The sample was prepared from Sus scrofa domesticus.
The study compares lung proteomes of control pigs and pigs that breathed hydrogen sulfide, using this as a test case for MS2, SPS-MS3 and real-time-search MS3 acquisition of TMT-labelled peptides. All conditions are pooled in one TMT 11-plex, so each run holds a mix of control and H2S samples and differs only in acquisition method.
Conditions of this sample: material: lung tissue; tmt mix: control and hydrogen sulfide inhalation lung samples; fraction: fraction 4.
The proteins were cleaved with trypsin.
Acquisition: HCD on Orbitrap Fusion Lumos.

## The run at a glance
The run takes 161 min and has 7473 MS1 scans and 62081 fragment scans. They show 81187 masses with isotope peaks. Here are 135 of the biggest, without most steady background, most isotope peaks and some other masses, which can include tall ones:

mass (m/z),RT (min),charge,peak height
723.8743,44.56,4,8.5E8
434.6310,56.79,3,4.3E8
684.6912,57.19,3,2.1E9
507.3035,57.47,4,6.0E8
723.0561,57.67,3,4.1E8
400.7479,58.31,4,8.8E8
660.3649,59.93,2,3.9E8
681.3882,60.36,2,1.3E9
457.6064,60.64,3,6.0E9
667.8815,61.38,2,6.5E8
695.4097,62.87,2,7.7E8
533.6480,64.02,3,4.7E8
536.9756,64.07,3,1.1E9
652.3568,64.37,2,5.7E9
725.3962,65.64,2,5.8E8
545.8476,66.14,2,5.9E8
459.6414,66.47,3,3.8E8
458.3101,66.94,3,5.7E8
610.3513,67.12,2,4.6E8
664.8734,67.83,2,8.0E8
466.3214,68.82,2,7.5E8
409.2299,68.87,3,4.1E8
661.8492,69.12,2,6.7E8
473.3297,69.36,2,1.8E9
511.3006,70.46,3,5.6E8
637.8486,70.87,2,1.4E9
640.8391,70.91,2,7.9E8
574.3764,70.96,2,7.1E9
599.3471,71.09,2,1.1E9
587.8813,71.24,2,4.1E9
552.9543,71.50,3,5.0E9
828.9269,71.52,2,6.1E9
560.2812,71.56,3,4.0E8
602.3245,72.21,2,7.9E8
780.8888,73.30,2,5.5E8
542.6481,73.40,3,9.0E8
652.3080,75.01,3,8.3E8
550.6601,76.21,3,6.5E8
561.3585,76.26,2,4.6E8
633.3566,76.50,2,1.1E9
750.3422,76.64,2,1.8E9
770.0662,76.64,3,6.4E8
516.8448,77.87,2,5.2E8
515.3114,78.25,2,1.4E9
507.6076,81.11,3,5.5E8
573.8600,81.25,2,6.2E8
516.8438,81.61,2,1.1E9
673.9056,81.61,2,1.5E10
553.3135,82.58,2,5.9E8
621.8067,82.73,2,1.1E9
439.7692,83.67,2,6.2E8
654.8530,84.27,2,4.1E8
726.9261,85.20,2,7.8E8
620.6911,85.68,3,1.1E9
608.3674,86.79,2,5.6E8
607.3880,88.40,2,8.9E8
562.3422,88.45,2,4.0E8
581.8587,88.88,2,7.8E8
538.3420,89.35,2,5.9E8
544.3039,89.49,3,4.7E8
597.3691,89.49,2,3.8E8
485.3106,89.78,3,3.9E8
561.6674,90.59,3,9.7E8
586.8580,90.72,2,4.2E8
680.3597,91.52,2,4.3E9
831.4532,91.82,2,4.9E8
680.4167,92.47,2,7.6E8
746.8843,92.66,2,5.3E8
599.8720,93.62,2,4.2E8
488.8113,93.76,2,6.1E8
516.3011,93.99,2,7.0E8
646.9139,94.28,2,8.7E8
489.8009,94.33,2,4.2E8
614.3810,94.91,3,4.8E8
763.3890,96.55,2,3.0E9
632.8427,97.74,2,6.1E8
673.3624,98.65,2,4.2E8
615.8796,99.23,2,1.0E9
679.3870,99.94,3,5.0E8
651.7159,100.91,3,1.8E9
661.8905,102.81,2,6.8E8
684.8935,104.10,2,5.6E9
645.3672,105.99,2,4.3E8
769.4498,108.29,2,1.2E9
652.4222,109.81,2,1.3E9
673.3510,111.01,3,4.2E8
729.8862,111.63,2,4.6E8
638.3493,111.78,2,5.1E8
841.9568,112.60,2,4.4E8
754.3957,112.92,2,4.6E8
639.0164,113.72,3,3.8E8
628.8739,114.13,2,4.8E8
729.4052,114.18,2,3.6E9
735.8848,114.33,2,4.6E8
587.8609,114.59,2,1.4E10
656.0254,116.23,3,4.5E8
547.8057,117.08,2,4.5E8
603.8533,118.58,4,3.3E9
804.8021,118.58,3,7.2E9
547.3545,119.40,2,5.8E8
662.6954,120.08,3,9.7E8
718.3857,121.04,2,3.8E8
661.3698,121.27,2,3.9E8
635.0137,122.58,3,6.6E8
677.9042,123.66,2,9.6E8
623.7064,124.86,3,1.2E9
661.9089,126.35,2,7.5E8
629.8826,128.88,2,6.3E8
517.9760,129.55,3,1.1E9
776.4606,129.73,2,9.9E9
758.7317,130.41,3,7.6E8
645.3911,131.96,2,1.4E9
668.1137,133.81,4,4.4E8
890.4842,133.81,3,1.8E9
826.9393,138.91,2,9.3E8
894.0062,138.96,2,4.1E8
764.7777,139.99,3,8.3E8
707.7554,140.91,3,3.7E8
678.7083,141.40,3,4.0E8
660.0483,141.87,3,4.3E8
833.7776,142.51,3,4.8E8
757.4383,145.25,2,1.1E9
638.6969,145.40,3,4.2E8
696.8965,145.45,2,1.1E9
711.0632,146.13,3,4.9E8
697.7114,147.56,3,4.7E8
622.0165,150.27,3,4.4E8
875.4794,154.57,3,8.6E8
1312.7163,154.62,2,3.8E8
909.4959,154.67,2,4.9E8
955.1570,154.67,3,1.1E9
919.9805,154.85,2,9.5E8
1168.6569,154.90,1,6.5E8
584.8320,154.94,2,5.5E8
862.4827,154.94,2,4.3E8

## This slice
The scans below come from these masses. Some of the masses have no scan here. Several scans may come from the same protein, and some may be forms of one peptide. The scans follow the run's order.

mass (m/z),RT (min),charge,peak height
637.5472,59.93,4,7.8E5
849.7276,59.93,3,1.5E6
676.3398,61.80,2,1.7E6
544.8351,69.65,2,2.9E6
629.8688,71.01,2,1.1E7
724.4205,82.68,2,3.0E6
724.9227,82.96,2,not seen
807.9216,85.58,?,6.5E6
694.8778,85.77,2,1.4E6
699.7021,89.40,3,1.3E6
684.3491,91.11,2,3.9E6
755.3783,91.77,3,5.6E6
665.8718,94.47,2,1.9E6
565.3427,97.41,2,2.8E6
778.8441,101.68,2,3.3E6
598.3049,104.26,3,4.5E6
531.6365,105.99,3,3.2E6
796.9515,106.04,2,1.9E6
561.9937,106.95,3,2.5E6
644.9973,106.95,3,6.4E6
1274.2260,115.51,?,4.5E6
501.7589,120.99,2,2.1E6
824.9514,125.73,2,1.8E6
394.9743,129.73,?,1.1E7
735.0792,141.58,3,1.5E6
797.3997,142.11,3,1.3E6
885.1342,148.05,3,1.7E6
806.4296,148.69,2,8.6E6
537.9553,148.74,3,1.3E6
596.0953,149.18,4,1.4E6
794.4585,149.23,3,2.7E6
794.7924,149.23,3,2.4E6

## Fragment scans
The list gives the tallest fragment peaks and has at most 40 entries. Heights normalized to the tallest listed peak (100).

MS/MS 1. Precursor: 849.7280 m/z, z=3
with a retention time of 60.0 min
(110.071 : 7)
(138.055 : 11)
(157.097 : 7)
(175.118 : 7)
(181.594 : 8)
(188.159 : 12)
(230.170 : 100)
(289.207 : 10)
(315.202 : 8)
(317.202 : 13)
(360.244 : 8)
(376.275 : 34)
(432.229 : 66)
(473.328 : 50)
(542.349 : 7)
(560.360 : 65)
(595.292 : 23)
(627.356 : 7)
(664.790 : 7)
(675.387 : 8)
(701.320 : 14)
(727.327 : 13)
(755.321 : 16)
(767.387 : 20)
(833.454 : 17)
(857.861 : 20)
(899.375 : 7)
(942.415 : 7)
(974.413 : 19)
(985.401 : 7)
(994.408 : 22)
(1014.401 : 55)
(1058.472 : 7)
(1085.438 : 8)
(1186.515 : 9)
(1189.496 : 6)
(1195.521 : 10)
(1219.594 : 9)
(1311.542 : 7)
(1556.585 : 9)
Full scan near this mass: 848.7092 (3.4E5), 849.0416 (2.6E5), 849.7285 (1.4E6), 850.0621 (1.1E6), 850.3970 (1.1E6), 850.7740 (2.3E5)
First choice: (+229.16)-SDYC(+57.02)SGDASRPSSDSADSPK(+229.16)
Assignment confidence: confident, 99%
Source protein: Rho guanine nucleotide exchange factor 12 (ARHGEF12, A0A4X1VLG1)
Ions assigned: {"230.170": "tag ion", "289.207": "a1", "317.202": "b1", "376.275": "y1", "432.229": "b2", "473.328": "y2", "542.349": "y3-18", "560.360": "y3", "595.292": "b3", "664.790": "b10(2+)", "675.387": "y4", "727.327": "a4", "755.321": "b4", "767.387": "y13(2+)", "833.454": "y6", "857.861": "b14(2+)", "899.375": "b6", "985.401": "b17-18(2+)", "994.408": "b17(2+)", "1014.401": "b7", "1058.472": "y18(2+)", "1085.438": "b8", "1219.594": "y10", "1311.542": "b10-17"}

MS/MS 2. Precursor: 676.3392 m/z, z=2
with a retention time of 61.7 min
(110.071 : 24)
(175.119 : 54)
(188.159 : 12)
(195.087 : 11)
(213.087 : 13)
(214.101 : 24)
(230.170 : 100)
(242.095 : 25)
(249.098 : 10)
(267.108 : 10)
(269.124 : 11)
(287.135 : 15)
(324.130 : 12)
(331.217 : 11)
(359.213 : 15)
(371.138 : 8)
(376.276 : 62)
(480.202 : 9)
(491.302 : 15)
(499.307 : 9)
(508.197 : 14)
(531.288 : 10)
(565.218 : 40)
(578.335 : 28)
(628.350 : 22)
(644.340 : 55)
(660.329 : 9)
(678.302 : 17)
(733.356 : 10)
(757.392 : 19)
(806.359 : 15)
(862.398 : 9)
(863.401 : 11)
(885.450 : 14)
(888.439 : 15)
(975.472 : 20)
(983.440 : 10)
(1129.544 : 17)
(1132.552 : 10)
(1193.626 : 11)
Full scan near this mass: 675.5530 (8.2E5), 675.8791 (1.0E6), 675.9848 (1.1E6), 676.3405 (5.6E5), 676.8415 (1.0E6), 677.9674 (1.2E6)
First choice: (+229.16)-M(+15.99)SVEEQIDR
Assignment confidence: probable, 90%
Source protein: Pleckstrin homology domain containing A6 (A0A8D1JGK3)
Ions assigned: {"175.119": "y1", "230.170": "tag ion", "499.307": "b3-64", "531.288": "y4", "628.350": "b4-64", "644.340": "parent-64(2+)", "660.329": "y5", "757.392": "b5-64", "885.450": "b6-64", "888.439": "y7", "975.472": "y8"}

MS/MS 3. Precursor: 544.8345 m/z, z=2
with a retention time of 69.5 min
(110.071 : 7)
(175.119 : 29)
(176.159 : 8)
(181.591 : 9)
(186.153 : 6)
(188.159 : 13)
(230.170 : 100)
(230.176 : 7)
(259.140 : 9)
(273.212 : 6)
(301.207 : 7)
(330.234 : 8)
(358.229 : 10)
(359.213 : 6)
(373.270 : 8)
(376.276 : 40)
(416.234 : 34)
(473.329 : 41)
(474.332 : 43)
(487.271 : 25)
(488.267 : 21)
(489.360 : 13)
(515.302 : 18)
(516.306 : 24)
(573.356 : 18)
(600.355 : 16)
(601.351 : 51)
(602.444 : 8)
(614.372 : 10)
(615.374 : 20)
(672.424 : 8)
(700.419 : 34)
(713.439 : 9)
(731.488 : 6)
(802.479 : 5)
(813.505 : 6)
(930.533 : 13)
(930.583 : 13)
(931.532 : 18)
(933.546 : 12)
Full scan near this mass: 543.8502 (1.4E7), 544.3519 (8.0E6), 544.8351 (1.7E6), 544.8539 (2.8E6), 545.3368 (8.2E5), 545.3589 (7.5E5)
First choice: (+229.16)-GSGGLVLTR
Assignment confidence: confident, 99%
Source protein: D-aspartate oxidase (DDO, A3KCL7)
Ions assigned: {"175.119": "y1", "230.170": "tag ion", "259.140": "y2-17", "301.207": "y5(2+)", "358.229": "y7(2+)", "488.267": "b4", "573.356": "a5", "601.351": "b5", "672.424": "a6", "700.419": "b6", "802.479": "y8", "813.505": "b7"}

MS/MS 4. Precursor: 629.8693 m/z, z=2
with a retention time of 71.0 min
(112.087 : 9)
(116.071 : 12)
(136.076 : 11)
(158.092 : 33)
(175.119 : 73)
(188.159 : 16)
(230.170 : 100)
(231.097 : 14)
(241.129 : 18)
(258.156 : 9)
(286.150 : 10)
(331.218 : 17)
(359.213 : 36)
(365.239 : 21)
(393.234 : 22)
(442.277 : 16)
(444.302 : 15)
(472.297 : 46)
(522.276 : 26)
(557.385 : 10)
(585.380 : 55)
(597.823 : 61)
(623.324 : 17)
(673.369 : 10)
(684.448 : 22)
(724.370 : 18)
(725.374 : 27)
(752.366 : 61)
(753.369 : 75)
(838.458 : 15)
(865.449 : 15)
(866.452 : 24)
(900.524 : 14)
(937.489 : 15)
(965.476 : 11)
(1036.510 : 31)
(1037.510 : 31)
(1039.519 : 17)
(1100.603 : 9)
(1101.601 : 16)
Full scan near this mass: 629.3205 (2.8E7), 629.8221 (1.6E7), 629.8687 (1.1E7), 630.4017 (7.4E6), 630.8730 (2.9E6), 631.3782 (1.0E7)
First choice: (+229.16)-ELLVQGSQR
Assignment confidence: confident, 99%
Source protein: D-aspartate oxidase (DDO, A3KCL7)
Ions assigned: {"112.087": "imm R-17", "158.092": "y1-17", "175.119": "y1", "230.170": "tag ion", "286.150": "y2-17", "331.218": "a1", "359.213": "b1", "444.302": "a2", "472.297": "b2", "557.385": "a3", "585.380": "b3", "684.448": "b4", "900.524": "y8"}

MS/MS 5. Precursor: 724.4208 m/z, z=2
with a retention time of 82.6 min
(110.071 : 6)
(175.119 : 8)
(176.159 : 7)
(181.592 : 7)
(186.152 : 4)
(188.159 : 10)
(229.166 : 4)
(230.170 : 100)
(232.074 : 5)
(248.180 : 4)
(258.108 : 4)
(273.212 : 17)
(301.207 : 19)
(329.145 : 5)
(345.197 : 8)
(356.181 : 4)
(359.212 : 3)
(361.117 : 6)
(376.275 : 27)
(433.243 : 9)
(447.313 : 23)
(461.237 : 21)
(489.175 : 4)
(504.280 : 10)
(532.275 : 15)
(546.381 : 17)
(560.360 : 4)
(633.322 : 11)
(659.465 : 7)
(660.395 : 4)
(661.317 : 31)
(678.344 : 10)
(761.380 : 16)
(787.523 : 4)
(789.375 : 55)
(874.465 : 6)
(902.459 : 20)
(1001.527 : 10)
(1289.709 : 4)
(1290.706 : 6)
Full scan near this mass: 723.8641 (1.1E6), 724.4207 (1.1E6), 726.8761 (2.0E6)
First choice: (+229.16)-AC(+57.02)AEQIVAK(+229.16)
Assignment confidence: confident, 99%
Source protein: Rho guanine nucleotide exchange factor 12 (ARHGEF12, A0A4X1VLG1)
Ions assigned: {"230.170": "tag ion", "232.074": "C(+57.02)A internal", "258.108": "EQ internal", "273.212": "a1", "301.207": "b1", "329.145": "AEQ internal", "361.117": "C(+57.02)AE internal", "376.275": "y1", "433.243": "a2", "447.313": "y2", "461.237": "b2", "489.175": "C(+57.02)AEQ internal", "504.280": "a3", "532.275": "b3", "546.381": "y3", "633.322": "a4", "659.465": "y4", "661.317": "b4", "761.380": "a5", "787.523": "y5", "789.375": "b5", "874.465": "a6", "902.459": "b6", "1001.527": "b7"}

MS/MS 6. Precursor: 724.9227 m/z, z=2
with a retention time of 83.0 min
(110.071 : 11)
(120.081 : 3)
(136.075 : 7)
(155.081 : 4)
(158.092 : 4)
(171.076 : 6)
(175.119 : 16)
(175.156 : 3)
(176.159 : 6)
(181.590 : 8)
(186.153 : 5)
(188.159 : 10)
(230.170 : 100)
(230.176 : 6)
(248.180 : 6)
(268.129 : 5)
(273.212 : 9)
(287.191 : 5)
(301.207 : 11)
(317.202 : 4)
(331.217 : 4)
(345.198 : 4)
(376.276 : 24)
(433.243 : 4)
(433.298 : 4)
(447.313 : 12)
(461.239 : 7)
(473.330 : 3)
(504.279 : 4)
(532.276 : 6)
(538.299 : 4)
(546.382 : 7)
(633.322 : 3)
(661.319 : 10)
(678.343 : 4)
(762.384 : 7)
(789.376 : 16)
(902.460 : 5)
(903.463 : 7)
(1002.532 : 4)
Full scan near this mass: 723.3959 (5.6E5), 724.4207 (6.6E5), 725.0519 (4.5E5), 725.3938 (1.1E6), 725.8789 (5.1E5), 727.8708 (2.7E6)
First choice: (+229.16)-AC(+57.02)AEQIVAK(+229.16) selected as M+1
Assignment confidence: confident, 99%
Source protein: Rho guanine nucleotide exchange factor 12 (ARHGEF12, A0A4X1VLG1)
Ions assigned: {"230.170": "tag ion", "273.212": "a1", "301.207": "b1", "376.276": "y1", "433.243": "a2", "447.313": "y2", "461.239": "b2", "504.279": "a3", "532.276": "b3", "546.382": "y3", "633.322": "a4", "661.319": "b4", "789.376": "b5", "902.460": "b6", "903.463": "b6 isotope"}

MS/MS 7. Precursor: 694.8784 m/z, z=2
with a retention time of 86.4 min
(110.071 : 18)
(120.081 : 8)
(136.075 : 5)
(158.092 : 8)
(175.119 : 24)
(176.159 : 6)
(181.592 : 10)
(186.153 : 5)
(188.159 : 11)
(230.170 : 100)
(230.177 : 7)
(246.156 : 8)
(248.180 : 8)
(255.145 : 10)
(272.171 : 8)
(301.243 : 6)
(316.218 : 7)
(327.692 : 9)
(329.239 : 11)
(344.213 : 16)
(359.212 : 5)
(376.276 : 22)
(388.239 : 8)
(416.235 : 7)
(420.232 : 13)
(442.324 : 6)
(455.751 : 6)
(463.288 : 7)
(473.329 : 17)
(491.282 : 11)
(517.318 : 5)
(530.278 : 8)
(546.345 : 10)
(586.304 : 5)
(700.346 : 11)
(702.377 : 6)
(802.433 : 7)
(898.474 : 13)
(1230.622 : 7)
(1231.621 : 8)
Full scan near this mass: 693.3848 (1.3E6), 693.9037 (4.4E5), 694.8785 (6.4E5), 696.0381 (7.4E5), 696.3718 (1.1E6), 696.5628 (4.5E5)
First choice: (+229.16)-NFPNSTNLPR
Assignment confidence: confident, 99%
Source protein: E3 ubiquitin-protein ligase XIAP (XIAP, A0A8D0MNT4)
Ions assigned: {"120.081": "imm F", "158.092": "y1-17", "175.119": "y1", "230.170": "tag ion", "255.145": "y2-17", "272.171": "y2", "316.218": "a1", "344.213": "b1", "463.288": "a2", "491.282": "b2", "702.377": "b4", "898.474": "y8"}

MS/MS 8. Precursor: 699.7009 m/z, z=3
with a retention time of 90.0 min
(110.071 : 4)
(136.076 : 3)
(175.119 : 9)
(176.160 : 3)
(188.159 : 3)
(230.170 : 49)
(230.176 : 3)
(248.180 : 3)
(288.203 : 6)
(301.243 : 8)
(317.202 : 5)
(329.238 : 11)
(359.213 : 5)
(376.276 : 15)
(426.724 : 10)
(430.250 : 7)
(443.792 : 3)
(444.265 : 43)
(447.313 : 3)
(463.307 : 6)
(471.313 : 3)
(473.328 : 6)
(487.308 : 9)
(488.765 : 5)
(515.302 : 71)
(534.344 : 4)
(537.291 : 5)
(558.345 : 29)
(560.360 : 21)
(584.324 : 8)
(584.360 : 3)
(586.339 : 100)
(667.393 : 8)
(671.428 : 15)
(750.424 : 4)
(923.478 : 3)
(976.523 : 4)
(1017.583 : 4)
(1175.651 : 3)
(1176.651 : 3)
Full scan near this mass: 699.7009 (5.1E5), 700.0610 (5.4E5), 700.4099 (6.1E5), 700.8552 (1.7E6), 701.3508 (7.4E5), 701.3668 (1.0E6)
First choice: (+229.16)-EAPGPNGAAEEDGIPSK(+229.16)
Assignment confidence: probable, 90%
Source protein: choline-phosphate cytidylyltransferase (PCYT1A, F1SQV8)
Ions assigned: {"230.170": "tag ion", "359.213": "b1", "376.276": "y1", "430.250": "b2", "463.307": "y2", "560.360": "y3", "584.324": "b4", "923.478": "b8"}

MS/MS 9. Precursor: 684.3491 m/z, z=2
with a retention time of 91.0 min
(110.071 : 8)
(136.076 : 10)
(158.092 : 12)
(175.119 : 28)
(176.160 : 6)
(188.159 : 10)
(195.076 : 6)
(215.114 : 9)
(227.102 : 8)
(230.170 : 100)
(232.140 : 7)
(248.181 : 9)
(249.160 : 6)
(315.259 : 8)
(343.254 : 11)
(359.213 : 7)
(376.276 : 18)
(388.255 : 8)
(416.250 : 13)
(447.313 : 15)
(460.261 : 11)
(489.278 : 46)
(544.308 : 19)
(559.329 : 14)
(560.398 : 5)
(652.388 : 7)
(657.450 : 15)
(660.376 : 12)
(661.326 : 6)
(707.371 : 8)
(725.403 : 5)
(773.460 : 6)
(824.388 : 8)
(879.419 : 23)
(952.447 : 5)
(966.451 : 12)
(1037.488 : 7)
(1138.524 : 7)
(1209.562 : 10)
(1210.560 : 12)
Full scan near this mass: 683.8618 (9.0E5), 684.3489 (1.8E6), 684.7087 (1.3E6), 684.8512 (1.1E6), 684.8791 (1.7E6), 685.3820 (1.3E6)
First choice: (+229.16)-WQYGDSAVGR
Assignment confidence: confident, 99%
Source protein: E3 ubiquitin-protein ligase XIAP (XIAP, A0A8D0MNT4)
Ions assigned: {"136.076": "imm Y", "158.092": "y1-17", "175.119": "y1", "215.114": "y2-17", "230.170": "tag ion", "232.140": "y2", "388.255": "a1", "416.250": "b1", "489.278": "y5", "544.308": "b2", "661.326": "y7", "707.371": "b3", "824.388": "y8", "879.419": "b5", "952.447": "y9", "966.451": "b6", "1037.488": "b7"}

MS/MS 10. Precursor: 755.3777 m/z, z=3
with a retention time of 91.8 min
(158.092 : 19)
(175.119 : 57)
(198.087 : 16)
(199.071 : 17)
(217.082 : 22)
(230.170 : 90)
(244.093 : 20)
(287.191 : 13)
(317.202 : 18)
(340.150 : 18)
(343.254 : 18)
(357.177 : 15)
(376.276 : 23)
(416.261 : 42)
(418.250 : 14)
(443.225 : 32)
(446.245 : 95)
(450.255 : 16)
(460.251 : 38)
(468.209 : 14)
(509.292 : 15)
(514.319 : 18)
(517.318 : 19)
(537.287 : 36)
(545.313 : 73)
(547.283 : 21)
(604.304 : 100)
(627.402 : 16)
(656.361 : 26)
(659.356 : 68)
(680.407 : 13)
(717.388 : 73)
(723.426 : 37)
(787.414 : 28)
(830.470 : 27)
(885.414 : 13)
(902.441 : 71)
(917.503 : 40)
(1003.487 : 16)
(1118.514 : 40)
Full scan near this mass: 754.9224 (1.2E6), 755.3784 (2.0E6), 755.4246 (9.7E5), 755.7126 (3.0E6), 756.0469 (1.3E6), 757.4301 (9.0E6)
First choice: (+229.16)-SEVNQDTDTQSLIGSPSTR
Assignment confidence: confident, 99%
Source protein: Rho guanine nucleotide exchange factor 12 (ARHGEF12, A0A4X1VLG1)
Ions assigned: {"158.092": "y1-17", "175.119": "y1", "199.071": "DT-18 internal", "217.082": "DT internal", "230.170": "tag ion", "244.093": "QD internal", "317.202": "b1", "418.250": "a2", "443.225": "y4-17", "446.245": "b2", "450.255": "y9-18(2+)", "460.251": "y4", "517.318": "a3", "545.313": "b3", "547.283": "y5", "604.304": "y6", "659.356": "b4", "717.388": "y7", "787.414": "b5", "830.470": "y8", "885.414": "b6-17", "902.441": "b6", "917.503": "y9", "1003.487": "b7", "1118.514": "b8"}

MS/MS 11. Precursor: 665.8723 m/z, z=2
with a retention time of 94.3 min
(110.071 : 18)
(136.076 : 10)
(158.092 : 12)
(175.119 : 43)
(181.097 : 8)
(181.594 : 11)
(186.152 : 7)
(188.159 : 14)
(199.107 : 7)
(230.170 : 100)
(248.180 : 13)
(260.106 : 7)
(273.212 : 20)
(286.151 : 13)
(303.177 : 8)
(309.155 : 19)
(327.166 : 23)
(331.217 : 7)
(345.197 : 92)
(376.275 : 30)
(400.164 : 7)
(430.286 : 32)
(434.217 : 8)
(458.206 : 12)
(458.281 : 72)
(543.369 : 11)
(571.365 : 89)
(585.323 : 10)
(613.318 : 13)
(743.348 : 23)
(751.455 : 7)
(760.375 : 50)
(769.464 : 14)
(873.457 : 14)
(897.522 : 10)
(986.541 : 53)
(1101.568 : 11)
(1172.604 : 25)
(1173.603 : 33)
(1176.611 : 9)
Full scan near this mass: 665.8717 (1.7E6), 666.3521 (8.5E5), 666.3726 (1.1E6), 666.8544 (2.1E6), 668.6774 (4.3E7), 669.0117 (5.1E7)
First choice: (+229.16)-DIIPTQMQR
Assignment confidence: confident, 99%
Source protein: Rho guanine nucleotide exchange factor 12 (ARHGEF12, A0A4X1VLG1)
Ions assigned: {"158.092": "y1-17", "175.119": "y1", "181.097": "PT-18 internal", "199.107": "PT internal", "230.170": "tag ion", "260.106": "QM internal", "286.151": "y2-17", "303.177": "y2", "309.155": "PTQ-18 internal", "327.166": "PTQ internal", "345.197": "b1", "430.286": "a2", "434.217": "y3", "458.206": "PTQM internal", "458.281": "b2", "543.369": "a3", "571.365": "b3", "743.348": "y6-17", "751.455": "b5-18", "760.375": "y6", "769.464": "b5", "873.457": "y7", "897.522": "b6", "986.541": "y8"}

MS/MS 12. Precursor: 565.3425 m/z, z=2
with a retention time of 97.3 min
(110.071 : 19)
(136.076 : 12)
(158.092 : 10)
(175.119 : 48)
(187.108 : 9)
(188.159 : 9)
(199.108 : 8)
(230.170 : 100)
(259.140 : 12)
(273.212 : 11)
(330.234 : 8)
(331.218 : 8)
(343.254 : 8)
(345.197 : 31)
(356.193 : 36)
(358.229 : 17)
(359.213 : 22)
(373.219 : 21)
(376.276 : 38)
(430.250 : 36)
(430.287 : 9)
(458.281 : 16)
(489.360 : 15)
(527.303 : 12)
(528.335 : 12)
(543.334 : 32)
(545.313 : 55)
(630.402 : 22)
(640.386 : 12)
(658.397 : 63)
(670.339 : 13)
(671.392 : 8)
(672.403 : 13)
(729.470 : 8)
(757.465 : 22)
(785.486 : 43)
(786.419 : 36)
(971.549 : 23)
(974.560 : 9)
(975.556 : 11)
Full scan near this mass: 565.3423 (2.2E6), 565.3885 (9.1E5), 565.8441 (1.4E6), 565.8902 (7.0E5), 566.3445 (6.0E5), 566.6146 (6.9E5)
First choice: (+229.16)-DISLVPTR
Assignment confidence: confident, 99%
Source protein: Pleckstrin homology domain containing A6 (A0A8D1JGK3)
Ions assigned: {"158.092": "y1-17", "175.119": "y1", "199.108": "PT internal", "230.170": "tag ion", "259.140": "y2-17", "345.197": "b1", "356.193": "y3-17", "373.219": "y3", "430.287": "a2", "458.281": "b2", "527.303": "b3-18", "545.313": "b3", "630.402": "a4", "640.386": "b4-18", "658.397": "b4", "672.403": "y6", "729.470": "a5", "757.465": "b5", "785.486": "y7"}

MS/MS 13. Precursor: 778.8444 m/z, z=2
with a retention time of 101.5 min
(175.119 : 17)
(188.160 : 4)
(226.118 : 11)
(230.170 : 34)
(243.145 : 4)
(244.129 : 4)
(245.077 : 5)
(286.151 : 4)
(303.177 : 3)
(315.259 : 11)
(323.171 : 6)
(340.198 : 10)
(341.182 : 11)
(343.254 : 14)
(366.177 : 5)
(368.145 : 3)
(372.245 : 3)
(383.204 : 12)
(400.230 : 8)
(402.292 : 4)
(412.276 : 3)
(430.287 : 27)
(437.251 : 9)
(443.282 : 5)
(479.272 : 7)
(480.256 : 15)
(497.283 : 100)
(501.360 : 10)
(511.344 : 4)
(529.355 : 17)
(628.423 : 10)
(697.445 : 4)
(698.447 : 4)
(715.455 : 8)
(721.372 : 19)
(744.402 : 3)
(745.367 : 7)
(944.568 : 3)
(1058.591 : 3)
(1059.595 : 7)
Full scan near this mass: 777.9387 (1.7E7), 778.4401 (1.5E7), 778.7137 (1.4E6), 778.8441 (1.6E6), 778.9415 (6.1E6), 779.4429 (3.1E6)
First choice: (+229.16)-AAAYDISEDEED
Assignment confidence: probable, 90%
Source protein: choline-phosphate cytidylyltransferase (PCYT1A, F1SQV8)
Ions assigned: {"230.170": "tag ion", "245.077": "y2-18", "372.245": "b2", "443.282": "b3", "721.372": "b5"}
Probable co-eluting peptide: (+229.16)-LSVVSVEDPPQR [z=2] - y1 175.119, y2 303.177, y3 400.230, b2 430.287, y4 497.283, b3 529.355, b4 628.423, b5 715.455, b8 1058.591

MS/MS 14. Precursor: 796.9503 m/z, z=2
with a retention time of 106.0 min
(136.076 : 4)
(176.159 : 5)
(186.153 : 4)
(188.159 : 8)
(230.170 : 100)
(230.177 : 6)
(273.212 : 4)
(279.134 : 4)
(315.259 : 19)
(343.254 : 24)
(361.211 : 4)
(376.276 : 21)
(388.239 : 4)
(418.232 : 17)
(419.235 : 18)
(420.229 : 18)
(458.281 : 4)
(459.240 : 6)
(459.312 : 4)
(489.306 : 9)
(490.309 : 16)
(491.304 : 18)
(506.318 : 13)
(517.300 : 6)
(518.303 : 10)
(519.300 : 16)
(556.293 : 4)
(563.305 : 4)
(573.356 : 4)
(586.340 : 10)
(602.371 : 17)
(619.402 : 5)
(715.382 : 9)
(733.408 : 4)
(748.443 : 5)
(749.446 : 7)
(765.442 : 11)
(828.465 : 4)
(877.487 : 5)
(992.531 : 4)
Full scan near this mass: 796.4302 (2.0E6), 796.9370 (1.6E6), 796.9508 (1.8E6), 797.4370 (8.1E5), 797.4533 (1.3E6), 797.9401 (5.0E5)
First choice: (+229.16)-IYLEENPEK(+229.16)
Assignment confidence: confident, 99%
Source protein: Rho guanine nucleotide exchange factor 12 (ARHGEF12, A0A4X1VLG1)
Ions assigned: {"136.076": "imm Y", "230.170": "tag ion", "315.259": "a1", "343.254": "b1", "376.276": "y1", "506.318": "b2", "602.371": "y3", "619.402": "b3", "748.443": "b4", "877.487": "b5"}

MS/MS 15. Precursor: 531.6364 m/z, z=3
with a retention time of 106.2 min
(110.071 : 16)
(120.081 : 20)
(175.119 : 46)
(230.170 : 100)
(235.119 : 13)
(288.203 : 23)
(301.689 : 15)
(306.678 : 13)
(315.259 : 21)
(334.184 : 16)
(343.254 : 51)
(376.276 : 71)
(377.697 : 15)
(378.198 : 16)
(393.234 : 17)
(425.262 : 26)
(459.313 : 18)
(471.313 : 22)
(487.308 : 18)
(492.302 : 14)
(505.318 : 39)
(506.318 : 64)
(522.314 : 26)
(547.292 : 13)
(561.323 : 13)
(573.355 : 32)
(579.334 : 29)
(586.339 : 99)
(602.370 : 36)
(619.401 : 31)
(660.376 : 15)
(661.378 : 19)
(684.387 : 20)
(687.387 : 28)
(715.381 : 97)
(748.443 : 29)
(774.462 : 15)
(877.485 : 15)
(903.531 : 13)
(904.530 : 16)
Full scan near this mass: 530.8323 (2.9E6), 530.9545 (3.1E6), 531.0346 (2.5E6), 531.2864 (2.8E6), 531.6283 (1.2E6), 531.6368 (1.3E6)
The same neutral mass as scan 14, at another charge and at about the same time. The peaks in common include that scan's b1, b2, b3, b4, b5, y1 and y3.
First choice: (+229.16)-IYLEENPEK(+229.16)
Assignment confidence: confident, 99%
Source protein: Rho guanine nucleotide exchange factor 12 (ARHGEF12, A0A4X1VLG1)
Ions assigned: {"230.170": "tag ion", "301.689": "y3(2+)", "315.259": "a1", "343.254": "b1", "376.276": "y1", "487.308": "y2-18", "505.318": "y2", "506.318": "b2", "602.370": "y3", "619.401": "b3", "748.443": "b4", "877.485": "b5"}

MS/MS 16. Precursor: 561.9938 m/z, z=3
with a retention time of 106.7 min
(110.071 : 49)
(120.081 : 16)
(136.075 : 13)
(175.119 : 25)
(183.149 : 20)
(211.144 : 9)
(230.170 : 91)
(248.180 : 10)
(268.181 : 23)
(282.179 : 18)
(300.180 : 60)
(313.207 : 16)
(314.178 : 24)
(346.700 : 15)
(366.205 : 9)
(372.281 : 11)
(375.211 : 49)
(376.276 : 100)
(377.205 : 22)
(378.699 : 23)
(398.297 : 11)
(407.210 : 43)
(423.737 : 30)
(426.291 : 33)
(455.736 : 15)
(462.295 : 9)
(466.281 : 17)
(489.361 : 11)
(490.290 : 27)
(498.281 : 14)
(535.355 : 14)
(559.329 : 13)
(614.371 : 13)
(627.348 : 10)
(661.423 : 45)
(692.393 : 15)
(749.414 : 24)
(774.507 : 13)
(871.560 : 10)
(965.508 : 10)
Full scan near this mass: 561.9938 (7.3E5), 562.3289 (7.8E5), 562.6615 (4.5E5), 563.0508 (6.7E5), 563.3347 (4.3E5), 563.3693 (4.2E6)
First choice: (+229.16)-M(+15.99)IHEGPLVWK(+229.16)
Assignment confidence: confident, 99%
Source protein: Rho guanine nucleotide exchange factor 12 (ARHGEF12, A0A4X1VLG1)
Ions assigned: {"110.071": "imm H", "230.170": "tag ion", "314.178": "b3(2+)", "376.276": "y1", "377.205": "b1", "378.699": "b4(2+)", "407.210": "b5(2+)", "426.291": "b2-64", "455.736": "b6(2+)", "462.295": "a2", "490.290": "b2", "627.348": "b3", "661.423": "y3", "692.393": "b4-64", "749.414": "b5-64", "774.507": "y4", "871.560": "y5"}

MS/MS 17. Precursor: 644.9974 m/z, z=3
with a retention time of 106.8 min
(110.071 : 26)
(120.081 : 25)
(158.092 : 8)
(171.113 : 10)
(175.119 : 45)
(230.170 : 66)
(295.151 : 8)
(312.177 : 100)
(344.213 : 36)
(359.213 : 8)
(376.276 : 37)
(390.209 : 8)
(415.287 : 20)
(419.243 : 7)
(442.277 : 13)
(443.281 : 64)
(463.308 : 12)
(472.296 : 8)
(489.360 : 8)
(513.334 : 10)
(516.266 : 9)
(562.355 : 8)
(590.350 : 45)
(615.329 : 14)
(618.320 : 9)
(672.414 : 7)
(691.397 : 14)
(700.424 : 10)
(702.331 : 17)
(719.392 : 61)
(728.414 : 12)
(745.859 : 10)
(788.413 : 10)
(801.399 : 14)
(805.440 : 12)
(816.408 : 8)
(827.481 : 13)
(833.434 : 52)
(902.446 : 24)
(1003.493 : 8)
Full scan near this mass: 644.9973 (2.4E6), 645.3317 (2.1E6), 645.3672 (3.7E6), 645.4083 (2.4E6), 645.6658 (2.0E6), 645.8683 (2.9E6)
First choice: (+229.16)-NVFENPTTVQFDHR
Assignment confidence: confident, 99%
Source protein: Cytochrome c oxidase assembly protein COX15 homolog (A0A8D1LB87)
Ions assigned: {"110.071": "imm H", "120.081": "imm F", "158.092": "y1-17", "175.119": "y1", "230.170": "tag ion", "295.151": "y2-17", "312.177": "y2", "344.213": "b1", "415.287": "a2", "443.281": "b2", "562.355": "a3", "590.350": "b3", "691.397": "a4", "702.331": "y5", "719.392": "b4", "745.859": "y12(2+)", "801.399": "y6", "805.440": "a5", "816.408": "b5-17", "833.434": "b5", "902.446": "y7", "1003.493": "y8"}

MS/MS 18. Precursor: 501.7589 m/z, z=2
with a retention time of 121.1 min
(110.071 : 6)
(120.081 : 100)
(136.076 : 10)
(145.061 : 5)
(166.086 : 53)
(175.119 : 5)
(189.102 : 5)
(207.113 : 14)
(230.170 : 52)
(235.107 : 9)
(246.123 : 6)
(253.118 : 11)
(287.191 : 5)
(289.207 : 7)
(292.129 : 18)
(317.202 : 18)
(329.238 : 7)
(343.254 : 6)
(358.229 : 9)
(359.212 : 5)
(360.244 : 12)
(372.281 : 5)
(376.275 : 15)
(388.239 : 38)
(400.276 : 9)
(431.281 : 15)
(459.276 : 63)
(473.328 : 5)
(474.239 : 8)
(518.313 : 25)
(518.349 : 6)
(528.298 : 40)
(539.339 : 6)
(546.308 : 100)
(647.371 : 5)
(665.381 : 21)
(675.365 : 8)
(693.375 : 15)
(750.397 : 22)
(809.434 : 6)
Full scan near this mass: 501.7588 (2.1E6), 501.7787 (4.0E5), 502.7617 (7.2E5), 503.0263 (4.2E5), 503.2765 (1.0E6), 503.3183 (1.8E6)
First choice: (+229.16)-SAASFGSF
Assignment confidence: confident, 99%
Source protein: Regulatory factor X1 (RFX1, A0A8D1Q776)
Ions assigned: {"120.081": "imm F", "145.061": "GS internal", "166.086": "y1", "230.170": "tag ion", "235.107": "y2-18", "253.118": "y2", "289.207": "a1", "292.129": "y3-18", "317.202": "b1", "360.244": "a2", "388.239": "b2", "431.281": "a3", "459.276": "b3", "518.313": "a4", "528.298": "b4-18", "546.308": "b4", "665.381": "a5", "675.365": "b5-18", "693.375": "b5", "750.397": "b6"}

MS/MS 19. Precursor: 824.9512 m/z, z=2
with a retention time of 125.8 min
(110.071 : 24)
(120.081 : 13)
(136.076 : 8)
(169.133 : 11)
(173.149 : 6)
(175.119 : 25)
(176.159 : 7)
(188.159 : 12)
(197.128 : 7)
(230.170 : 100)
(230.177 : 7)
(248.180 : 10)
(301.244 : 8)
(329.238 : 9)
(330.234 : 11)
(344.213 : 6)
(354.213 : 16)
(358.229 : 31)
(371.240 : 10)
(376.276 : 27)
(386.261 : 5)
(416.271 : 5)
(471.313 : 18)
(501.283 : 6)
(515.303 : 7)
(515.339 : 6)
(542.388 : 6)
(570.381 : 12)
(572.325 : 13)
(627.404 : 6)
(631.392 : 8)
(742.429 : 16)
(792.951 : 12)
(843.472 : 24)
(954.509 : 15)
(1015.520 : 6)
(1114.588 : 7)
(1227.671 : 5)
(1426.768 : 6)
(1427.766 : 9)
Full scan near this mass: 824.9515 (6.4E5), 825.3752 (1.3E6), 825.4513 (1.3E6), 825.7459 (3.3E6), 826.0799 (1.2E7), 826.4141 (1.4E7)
First choice: (+229.16)-QLVGDM(+15.99)EIFPVR
Assignment confidence: confident, 99%
Source protein: D-aspartate oxidase (DDO, A3KCL7)
Ions assigned: {"120.081": "imm F", "175.119": "y1", "230.170": "tag ion", "330.234": "a1", "354.213": "y3-17", "358.229": "b1", "371.240": "y3", "471.313": "b2", "501.283": "y4-17", "542.388": "a3", "570.381": "b3", "627.404": "b4", "631.392": "y5", "742.429": "b5", "792.951": "parent-64(2+)", "843.472": "y7-64", "954.509": "b7-64", "1015.520": "y9-64", "1114.588": "y10-64", "1227.671": "y11-64"}

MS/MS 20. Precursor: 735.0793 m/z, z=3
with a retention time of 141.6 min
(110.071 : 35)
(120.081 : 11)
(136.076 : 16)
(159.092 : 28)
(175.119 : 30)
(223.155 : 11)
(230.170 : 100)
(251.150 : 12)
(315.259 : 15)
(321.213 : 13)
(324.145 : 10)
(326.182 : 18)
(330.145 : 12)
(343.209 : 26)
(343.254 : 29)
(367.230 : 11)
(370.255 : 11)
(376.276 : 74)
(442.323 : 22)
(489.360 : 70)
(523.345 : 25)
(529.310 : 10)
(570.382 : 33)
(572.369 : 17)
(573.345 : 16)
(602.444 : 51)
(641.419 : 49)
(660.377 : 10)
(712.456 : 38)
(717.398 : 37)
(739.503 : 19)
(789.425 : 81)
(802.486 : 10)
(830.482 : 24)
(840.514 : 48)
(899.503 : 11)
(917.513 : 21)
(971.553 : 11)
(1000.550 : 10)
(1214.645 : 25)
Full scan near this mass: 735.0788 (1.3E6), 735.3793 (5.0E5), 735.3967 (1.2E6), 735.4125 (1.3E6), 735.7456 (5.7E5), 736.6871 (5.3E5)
First choice: (+229.16)-LTESGLSM(+15.99)VDWHLIK(+229.16)
Assignment confidence: confident, 99%
Source protein: Cytochrome c oxidase assembly protein COX15 homolog (A0A8D1LB87)
Ions assigned: {"110.071": "imm H", "159.092": "imm W", "223.155": "HL-28 internal", "230.170": "tag ion", "251.150": "HL internal", "315.259": "a1", "324.145": "WH internal", "343.254": "b1", "370.255": "y4(2+)", "376.276": "y1", "489.360": "y2", "573.345": "b3", "602.444": "y3", "660.377": "b4", "717.398": "b5", "739.503": "y4", "802.486": "a6", "830.482": "b6", "899.503": "b7-18", "917.513": "b7", "1000.550": "b8-64", "1214.645": "b10-64"}

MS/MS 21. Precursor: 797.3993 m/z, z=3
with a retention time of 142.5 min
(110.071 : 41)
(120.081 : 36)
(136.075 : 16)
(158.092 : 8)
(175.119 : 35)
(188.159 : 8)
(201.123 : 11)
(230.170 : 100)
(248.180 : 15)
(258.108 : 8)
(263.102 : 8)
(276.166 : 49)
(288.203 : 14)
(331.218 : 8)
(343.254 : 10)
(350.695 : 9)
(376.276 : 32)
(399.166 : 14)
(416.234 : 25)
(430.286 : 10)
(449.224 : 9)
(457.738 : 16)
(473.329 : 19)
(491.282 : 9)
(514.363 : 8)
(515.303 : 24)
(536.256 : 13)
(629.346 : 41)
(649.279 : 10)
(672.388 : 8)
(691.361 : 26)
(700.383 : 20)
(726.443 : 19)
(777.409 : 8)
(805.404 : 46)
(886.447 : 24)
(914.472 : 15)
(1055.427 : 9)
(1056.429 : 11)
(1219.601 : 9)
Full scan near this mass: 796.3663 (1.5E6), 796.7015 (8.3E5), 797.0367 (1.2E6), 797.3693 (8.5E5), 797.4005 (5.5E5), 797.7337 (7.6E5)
First choice: unidentified
A peptide near this m/z would explain some peaks: (+229.16)-GEVNAADAFDIGSFDEEDTR [z=3] - y1 175.119, y2 276.166, b2 416.234, b3 515.303, b4 629.346, y5 649.279, b5 700.383, b7 886.447, y9 1055.427

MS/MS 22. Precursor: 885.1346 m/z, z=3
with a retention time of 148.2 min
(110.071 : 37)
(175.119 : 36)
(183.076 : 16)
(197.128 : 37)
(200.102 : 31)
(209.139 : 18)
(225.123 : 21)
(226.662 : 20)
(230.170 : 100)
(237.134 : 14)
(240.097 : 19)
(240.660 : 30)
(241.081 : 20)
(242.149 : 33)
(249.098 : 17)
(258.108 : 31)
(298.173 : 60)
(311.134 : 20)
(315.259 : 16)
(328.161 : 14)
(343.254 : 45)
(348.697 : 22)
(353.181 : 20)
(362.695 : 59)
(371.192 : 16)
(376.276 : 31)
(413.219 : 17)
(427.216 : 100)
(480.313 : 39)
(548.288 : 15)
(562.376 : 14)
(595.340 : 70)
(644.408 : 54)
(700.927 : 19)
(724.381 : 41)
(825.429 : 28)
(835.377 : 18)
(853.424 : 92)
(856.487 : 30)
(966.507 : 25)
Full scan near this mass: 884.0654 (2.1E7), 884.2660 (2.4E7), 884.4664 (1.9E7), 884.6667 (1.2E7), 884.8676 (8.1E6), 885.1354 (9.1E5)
First choice: (+229.16)-DDNGFGLTVSGDNPVFVQSVK(+229.16)
Assignment confidence: possible, 60%
Close rivals: (+229.16)-LELERK(+229.16)LYEC(+57.02)NPSDIC(+57.02)R - unlikely, 5%; another sequence or form - unlikely, 35%
Another sequence also explains some of the peaks.
Source protein: Rho guanine nucleotide exchange factor 12 (ARHGEF12, A0A4X1VLG1), if the peptide is right
Ions assigned for the first candidate: {"230.170": "tag ion", "376.276": "y1", "562.376": "y3", "835.377": "b6"}
Probable co-eluting peptide: (+229.16)-LHDEEIQELQAQIQEQHVQIDM(+15.99)DVSK(+229.16)PDLTAALR [z=5] - y1 175.119, b2 480.313, b3 595.340, y6 644.408, b4 724.381, b5 853.424, y8 856.487, b6 966.507

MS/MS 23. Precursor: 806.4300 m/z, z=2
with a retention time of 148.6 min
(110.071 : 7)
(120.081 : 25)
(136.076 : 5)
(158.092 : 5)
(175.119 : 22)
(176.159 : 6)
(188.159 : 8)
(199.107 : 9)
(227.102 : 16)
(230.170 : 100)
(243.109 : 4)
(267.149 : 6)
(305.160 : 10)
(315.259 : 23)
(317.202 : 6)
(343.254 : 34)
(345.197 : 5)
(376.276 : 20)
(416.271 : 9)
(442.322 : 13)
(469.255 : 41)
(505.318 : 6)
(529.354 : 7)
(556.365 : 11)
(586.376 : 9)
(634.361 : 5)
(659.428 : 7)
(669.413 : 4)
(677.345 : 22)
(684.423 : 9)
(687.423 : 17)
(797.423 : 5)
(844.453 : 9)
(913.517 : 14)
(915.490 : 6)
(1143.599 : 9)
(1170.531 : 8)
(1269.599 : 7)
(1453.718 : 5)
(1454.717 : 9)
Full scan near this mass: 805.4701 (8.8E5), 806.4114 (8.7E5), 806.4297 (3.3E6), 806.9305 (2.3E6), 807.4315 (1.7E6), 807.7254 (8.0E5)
First choice: (+229.16)-LVNQC(+57.02)ALDFFR
Assignment confidence: confident, 99%
Source protein: NADH dehydrogenase [ubiquinone] 1 alpha subcomplex subunit 8 (NDUFA8, F1SLR1)
Ions assigned: {"120.081": "imm F", "158.092": "y1-17", "175.119": "y1", "230.170": "tag ion", "243.109": "NQ internal", "305.160": "y2-17", "315.259": "a1", "343.254": "b1", "442.322": "b2", "469.255": "y3", "556.365": "b3", "684.423": "b4", "797.423": "parent-18(2+)", "844.453": "b5", "915.490": "b6", "1143.599": "b8", "1170.531": "y9", "1269.599": "y10"}
Probable co-eluting peptide: (+229.16)-SVIGTPEFMAPEMYEEK(+229.16) [z=3] - y1 376.276, b2 416.271, y2 505.318, b3 529.354, b4 586.376, y3 634.361, b5 687.423, b7 913.517

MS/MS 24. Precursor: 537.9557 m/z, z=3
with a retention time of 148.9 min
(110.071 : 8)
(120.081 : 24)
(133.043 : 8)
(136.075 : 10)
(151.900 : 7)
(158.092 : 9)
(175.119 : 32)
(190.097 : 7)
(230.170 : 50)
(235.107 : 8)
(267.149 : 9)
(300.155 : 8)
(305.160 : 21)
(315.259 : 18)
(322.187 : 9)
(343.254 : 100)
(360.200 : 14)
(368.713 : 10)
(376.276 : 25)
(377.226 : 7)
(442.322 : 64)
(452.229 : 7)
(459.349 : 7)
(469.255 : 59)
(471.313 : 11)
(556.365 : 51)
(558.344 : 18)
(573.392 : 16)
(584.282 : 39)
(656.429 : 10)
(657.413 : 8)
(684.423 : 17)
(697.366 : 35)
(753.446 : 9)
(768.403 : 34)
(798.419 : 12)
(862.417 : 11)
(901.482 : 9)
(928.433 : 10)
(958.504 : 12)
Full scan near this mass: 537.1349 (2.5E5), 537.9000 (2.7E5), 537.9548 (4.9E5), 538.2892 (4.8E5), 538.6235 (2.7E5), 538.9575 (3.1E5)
Same neutral mass as scan 23, in a different charge state and at about the same time. Shared peaks include that scan's b1, b2, b3, b4, y1 and y3.
First choice: (+229.16)-LVNQC(+57.02)ALDFFR
Assignment confidence: confident, 99%
Source protein: NADH dehydrogenase [ubiquinone] 1 alpha subcomplex subunit 8 (NDUFA8, F1SLR1)
Ions assigned: {"120.081": "imm F", "133.043": "imm C(cam)", "158.092": "y1-17", "175.119": "y1", "230.170": "tag ion", "300.155": "ALD internal", "305.160": "y2-17", "315.259": "a1", "322.187": "y2", "343.254": "b1", "442.322": "b2", "452.229": "y3-17", "469.255": "y3", "556.365": "b3", "584.282": "y4", "656.429": "a4", "684.423": "b4", "697.366": "y5", "768.403": "y6", "928.433": "y7"}

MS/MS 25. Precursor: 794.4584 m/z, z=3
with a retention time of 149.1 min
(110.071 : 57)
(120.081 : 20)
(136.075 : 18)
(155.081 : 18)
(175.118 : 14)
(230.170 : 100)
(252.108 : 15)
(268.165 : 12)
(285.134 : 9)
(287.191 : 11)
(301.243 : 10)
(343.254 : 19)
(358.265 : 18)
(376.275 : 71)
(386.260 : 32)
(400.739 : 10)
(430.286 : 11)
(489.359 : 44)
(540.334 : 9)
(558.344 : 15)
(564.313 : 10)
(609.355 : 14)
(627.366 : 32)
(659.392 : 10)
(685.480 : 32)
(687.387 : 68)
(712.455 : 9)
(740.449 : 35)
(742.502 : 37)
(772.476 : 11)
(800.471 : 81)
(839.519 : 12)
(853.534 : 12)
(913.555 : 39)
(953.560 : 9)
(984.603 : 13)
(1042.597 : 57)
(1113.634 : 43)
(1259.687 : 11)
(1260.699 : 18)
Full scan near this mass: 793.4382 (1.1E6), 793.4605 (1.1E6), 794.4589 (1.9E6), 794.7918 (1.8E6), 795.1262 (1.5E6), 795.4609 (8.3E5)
First choice: (+229.16)-LSQELLEAFHNQGPVIK(+229.16)
Assignment confidence: confident, 99%
Source protein: Small ribosomal subunit protein uS7m (MRPS7, A0A286ZJ25)
Ions assigned: {"110.071": "imm H", "120.081": "imm F", "155.081": "GP internal", "230.170": "tag ion", "252.108": "HN internal", "285.134": "FH internal", "343.254": "b1", "358.265": "y1-18", "376.275": "y1", "430.286": "b2", "489.359": "y2", "540.334": "b3-18", "558.344": "b3", "659.392": "a4", "685.480": "y4", "687.387": "b4", "742.502": "y5", "772.476": "a5", "800.471": "b5", "853.534": "y6-17", "913.555": "b6", "984.603": "y7", "1042.597": "b7", "1113.634": "b8", "1260.699": "b9"}

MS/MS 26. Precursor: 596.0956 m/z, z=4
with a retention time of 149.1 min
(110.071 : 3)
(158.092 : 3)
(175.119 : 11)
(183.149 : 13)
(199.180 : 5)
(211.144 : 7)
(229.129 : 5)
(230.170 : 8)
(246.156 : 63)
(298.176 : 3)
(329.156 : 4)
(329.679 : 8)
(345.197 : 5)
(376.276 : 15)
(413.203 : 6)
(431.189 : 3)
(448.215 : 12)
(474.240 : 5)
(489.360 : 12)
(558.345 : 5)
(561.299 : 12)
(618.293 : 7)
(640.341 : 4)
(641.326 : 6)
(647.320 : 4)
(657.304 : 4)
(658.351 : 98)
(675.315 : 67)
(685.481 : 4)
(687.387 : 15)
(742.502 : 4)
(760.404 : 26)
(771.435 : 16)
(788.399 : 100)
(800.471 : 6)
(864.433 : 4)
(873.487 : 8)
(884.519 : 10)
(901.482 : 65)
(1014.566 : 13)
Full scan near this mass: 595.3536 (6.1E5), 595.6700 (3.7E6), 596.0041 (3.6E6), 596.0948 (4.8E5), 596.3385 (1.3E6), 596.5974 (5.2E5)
Same neutral mass as scan 25, in a different charge state and at about the same time. Shared peaks include scan 25's b3, b4, b5, y1, y2, y4 and y5.
First choice: (+229.16)-LSQELLEAFHNQGPVIK(+229.16)
Assignment confidence: probable, 90%
Source protein: Small ribosomal subunit protein uS7m (MRPS7, A0A286ZJ25)
Ions assigned: {"110.071": "imm H", "230.170": "tag ion", "376.276": "y1", "489.360": "y2", "558.345": "b3", "685.481": "y4", "687.387": "b4", "742.502": "y5", "800.471": "b5"}

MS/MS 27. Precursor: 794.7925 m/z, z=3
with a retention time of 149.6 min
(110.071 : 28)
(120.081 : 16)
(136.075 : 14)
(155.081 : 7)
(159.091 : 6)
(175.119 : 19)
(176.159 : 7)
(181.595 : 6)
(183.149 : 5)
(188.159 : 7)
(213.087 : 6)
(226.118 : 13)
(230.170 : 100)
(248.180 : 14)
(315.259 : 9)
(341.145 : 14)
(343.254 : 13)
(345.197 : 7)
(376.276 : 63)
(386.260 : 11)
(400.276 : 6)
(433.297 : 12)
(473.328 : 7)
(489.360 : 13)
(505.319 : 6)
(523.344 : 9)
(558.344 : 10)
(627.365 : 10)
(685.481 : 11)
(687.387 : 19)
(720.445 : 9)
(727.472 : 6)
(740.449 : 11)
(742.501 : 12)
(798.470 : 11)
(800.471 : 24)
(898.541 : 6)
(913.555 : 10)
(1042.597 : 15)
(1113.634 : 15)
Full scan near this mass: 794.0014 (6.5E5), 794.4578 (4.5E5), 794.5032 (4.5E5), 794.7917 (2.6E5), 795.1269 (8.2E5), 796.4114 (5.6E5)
First choice: (+229.16)-LSQELLEAFHNQGPVIK(+229.16) selected as M+1
Assignment confidence: confident, 99%
Source protein: Small ribosomal subunit protein uS7m (MRPS7, A0A286ZJ25)
Ions assigned: {"110.071": "imm H", "120.081": "imm F", "155.081": "GP internal", "230.170": "tag ion", "315.259": "a1", "343.254": "b1", "376.276": "y1", "489.360": "y2", "558.344": "b3", "685.481": "y4", "687.387": "b4", "742.501": "y5", "800.471": "b5", "913.555": "b6", "1042.597": "b7", "1113.634": "b8"}

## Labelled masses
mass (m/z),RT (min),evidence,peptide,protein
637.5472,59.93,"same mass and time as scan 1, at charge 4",(+229.16)-SDYC(+57.02)SGDASRPSSDSADSPK(+229.16),ARHGEF12
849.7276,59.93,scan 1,(+229.16)-SDYC(+57.02)SGDASRPSSDSADSPK(+229.16),ARHGEF12
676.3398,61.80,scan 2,(+229.16)-M(+15.99)SVEEQIDR,Pleckstrin homology domain containing A6 (A0A8D1JGK3)
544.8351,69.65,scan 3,(+229.16)-GSGGLVLTR,DDO
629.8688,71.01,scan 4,(+229.16)-ELLVQGSQR,DDO
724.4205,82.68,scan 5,(+229.16)-AC(+57.02)AEQIVAK(+229.16),ARHGEF12
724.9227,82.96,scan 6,(+229.16)-AC(+57.02)AEQIVAK(+229.16) selected as M+1,ARHGEF12
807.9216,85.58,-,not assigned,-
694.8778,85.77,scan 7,(+229.16)-NFPNSTNLPR,XIAP
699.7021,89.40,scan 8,(+229.16)-EAPGPNGAAEEDGIPSK(+229.16),PCYT1A
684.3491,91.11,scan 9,(+229.16)-WQYGDSAVGR,XIAP
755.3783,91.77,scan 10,(+229.16)-SEVNQDTDTQSLIGSPSTR,ARHGEF12
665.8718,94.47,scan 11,(+229.16)-DIIPTQMQR,ARHGEF12
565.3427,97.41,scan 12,(+229.16)-DISLVPTR,Pleckstrin homology domain containing A6 (A0A8D1JGK3)
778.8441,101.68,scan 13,(+229.16)-AAAYDISEDEED,PCYT1A
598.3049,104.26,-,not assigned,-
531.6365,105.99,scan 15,(+229.16)-IYLEENPEK(+229.16),ARHGEF12
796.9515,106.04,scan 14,(+229.16)-IYLEENPEK(+229.16),ARHGEF12
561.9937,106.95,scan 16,(+229.16)-M(+15.99)IHEGPLVWK(+229.16),ARHGEF12
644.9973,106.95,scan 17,(+229.16)-NVFENPTTVQFDHR,Cytochrome c oxidase assembly protein COX15 homolog (A0A8D1LB87)
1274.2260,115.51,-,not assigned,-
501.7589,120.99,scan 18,(+229.16)-SAASFGSF,RFX1
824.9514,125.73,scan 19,(+229.16)-QLVGDM(+15.99)EIFPVR,DDO
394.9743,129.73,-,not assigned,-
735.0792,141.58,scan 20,(+229.16)-LTESGLSM(+15.99)VDWHLIK(+229.16),Cytochrome c oxidase assembly protein COX15 homolog (A0A8D1LB87)
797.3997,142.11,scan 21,not assigned,-
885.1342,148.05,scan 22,(+229.16)-DDNGFGLTVSGDNPVFVQSVK(+229.16) (uncertain),"ARHGEF12, if the peptide is right"
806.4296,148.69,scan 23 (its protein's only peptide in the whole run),(+229.16)-LVNQC(+57.02)ALDFFR,NDUFA8 (rests on one peptide)
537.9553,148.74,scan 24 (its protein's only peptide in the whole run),(+229.16)-LVNQC(+57.02)ALDFFR,NDUFA8 (rests on one peptide)
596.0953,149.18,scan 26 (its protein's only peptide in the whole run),(+229.16)-LSQELLEAFHNQGPVIK(+229.16),MRPS7 (rests on one peptide)
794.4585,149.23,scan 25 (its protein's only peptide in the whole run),(+229.16)-LSQELLEAFHNQGPVIK(+229.16),MRPS7 (rests on one peptide)
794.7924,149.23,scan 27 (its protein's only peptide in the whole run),(+229.16)-LSQELLEAFHNQGPVIK(+229.16) selected as M+1,MRPS7 (rests on one peptide)

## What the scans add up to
- Scans 1, 5, 6, 10, 11, 14, 15 and 16: 6 peptides of Rho guanine nucleotide exchange factor 12 (ARHGEF12, A0A4X1VLG1). These scans cover residues 292-311, 318-345, 517-525, 928-936 and 1020-1029 of its 1544 residues. Scan 22 may belong here too.
- Scans 2 and 12: 2 peptides of Pleckstrin homology domain containing A6 (A0A8D1JGK3). These scans cover residues 975-982 and 1048-1056 of its 1277 residues.
- Scans 3, 4 and 19: 3 peptides of D-aspartate oxidase (DDO, A3KCL7). These scans cover residues 156-164, 189-200 and 289-297 of its 341 residues.
- Scans 7 and 9: 2 peptides of E3 ubiquitin-protein ligase XIAP (XIAP, A0A8D0MNT4). These scans cover residues 194-203 and 369-378 of its 617 residues.
- Scans 8 and 13: 2 peptides of choline-phosphate cytidylyltransferase (PCYT1A, F1SQV8). These scans cover residues 17-33 and 341-352 of its 352 residues.
- Scans 17 and 20: 2 peptides of Cytochrome c oxidase assembly protein COX15 homolog (A0A8D1LB87). These scans cover residues 95-109 and 317-330 of its 413 residues.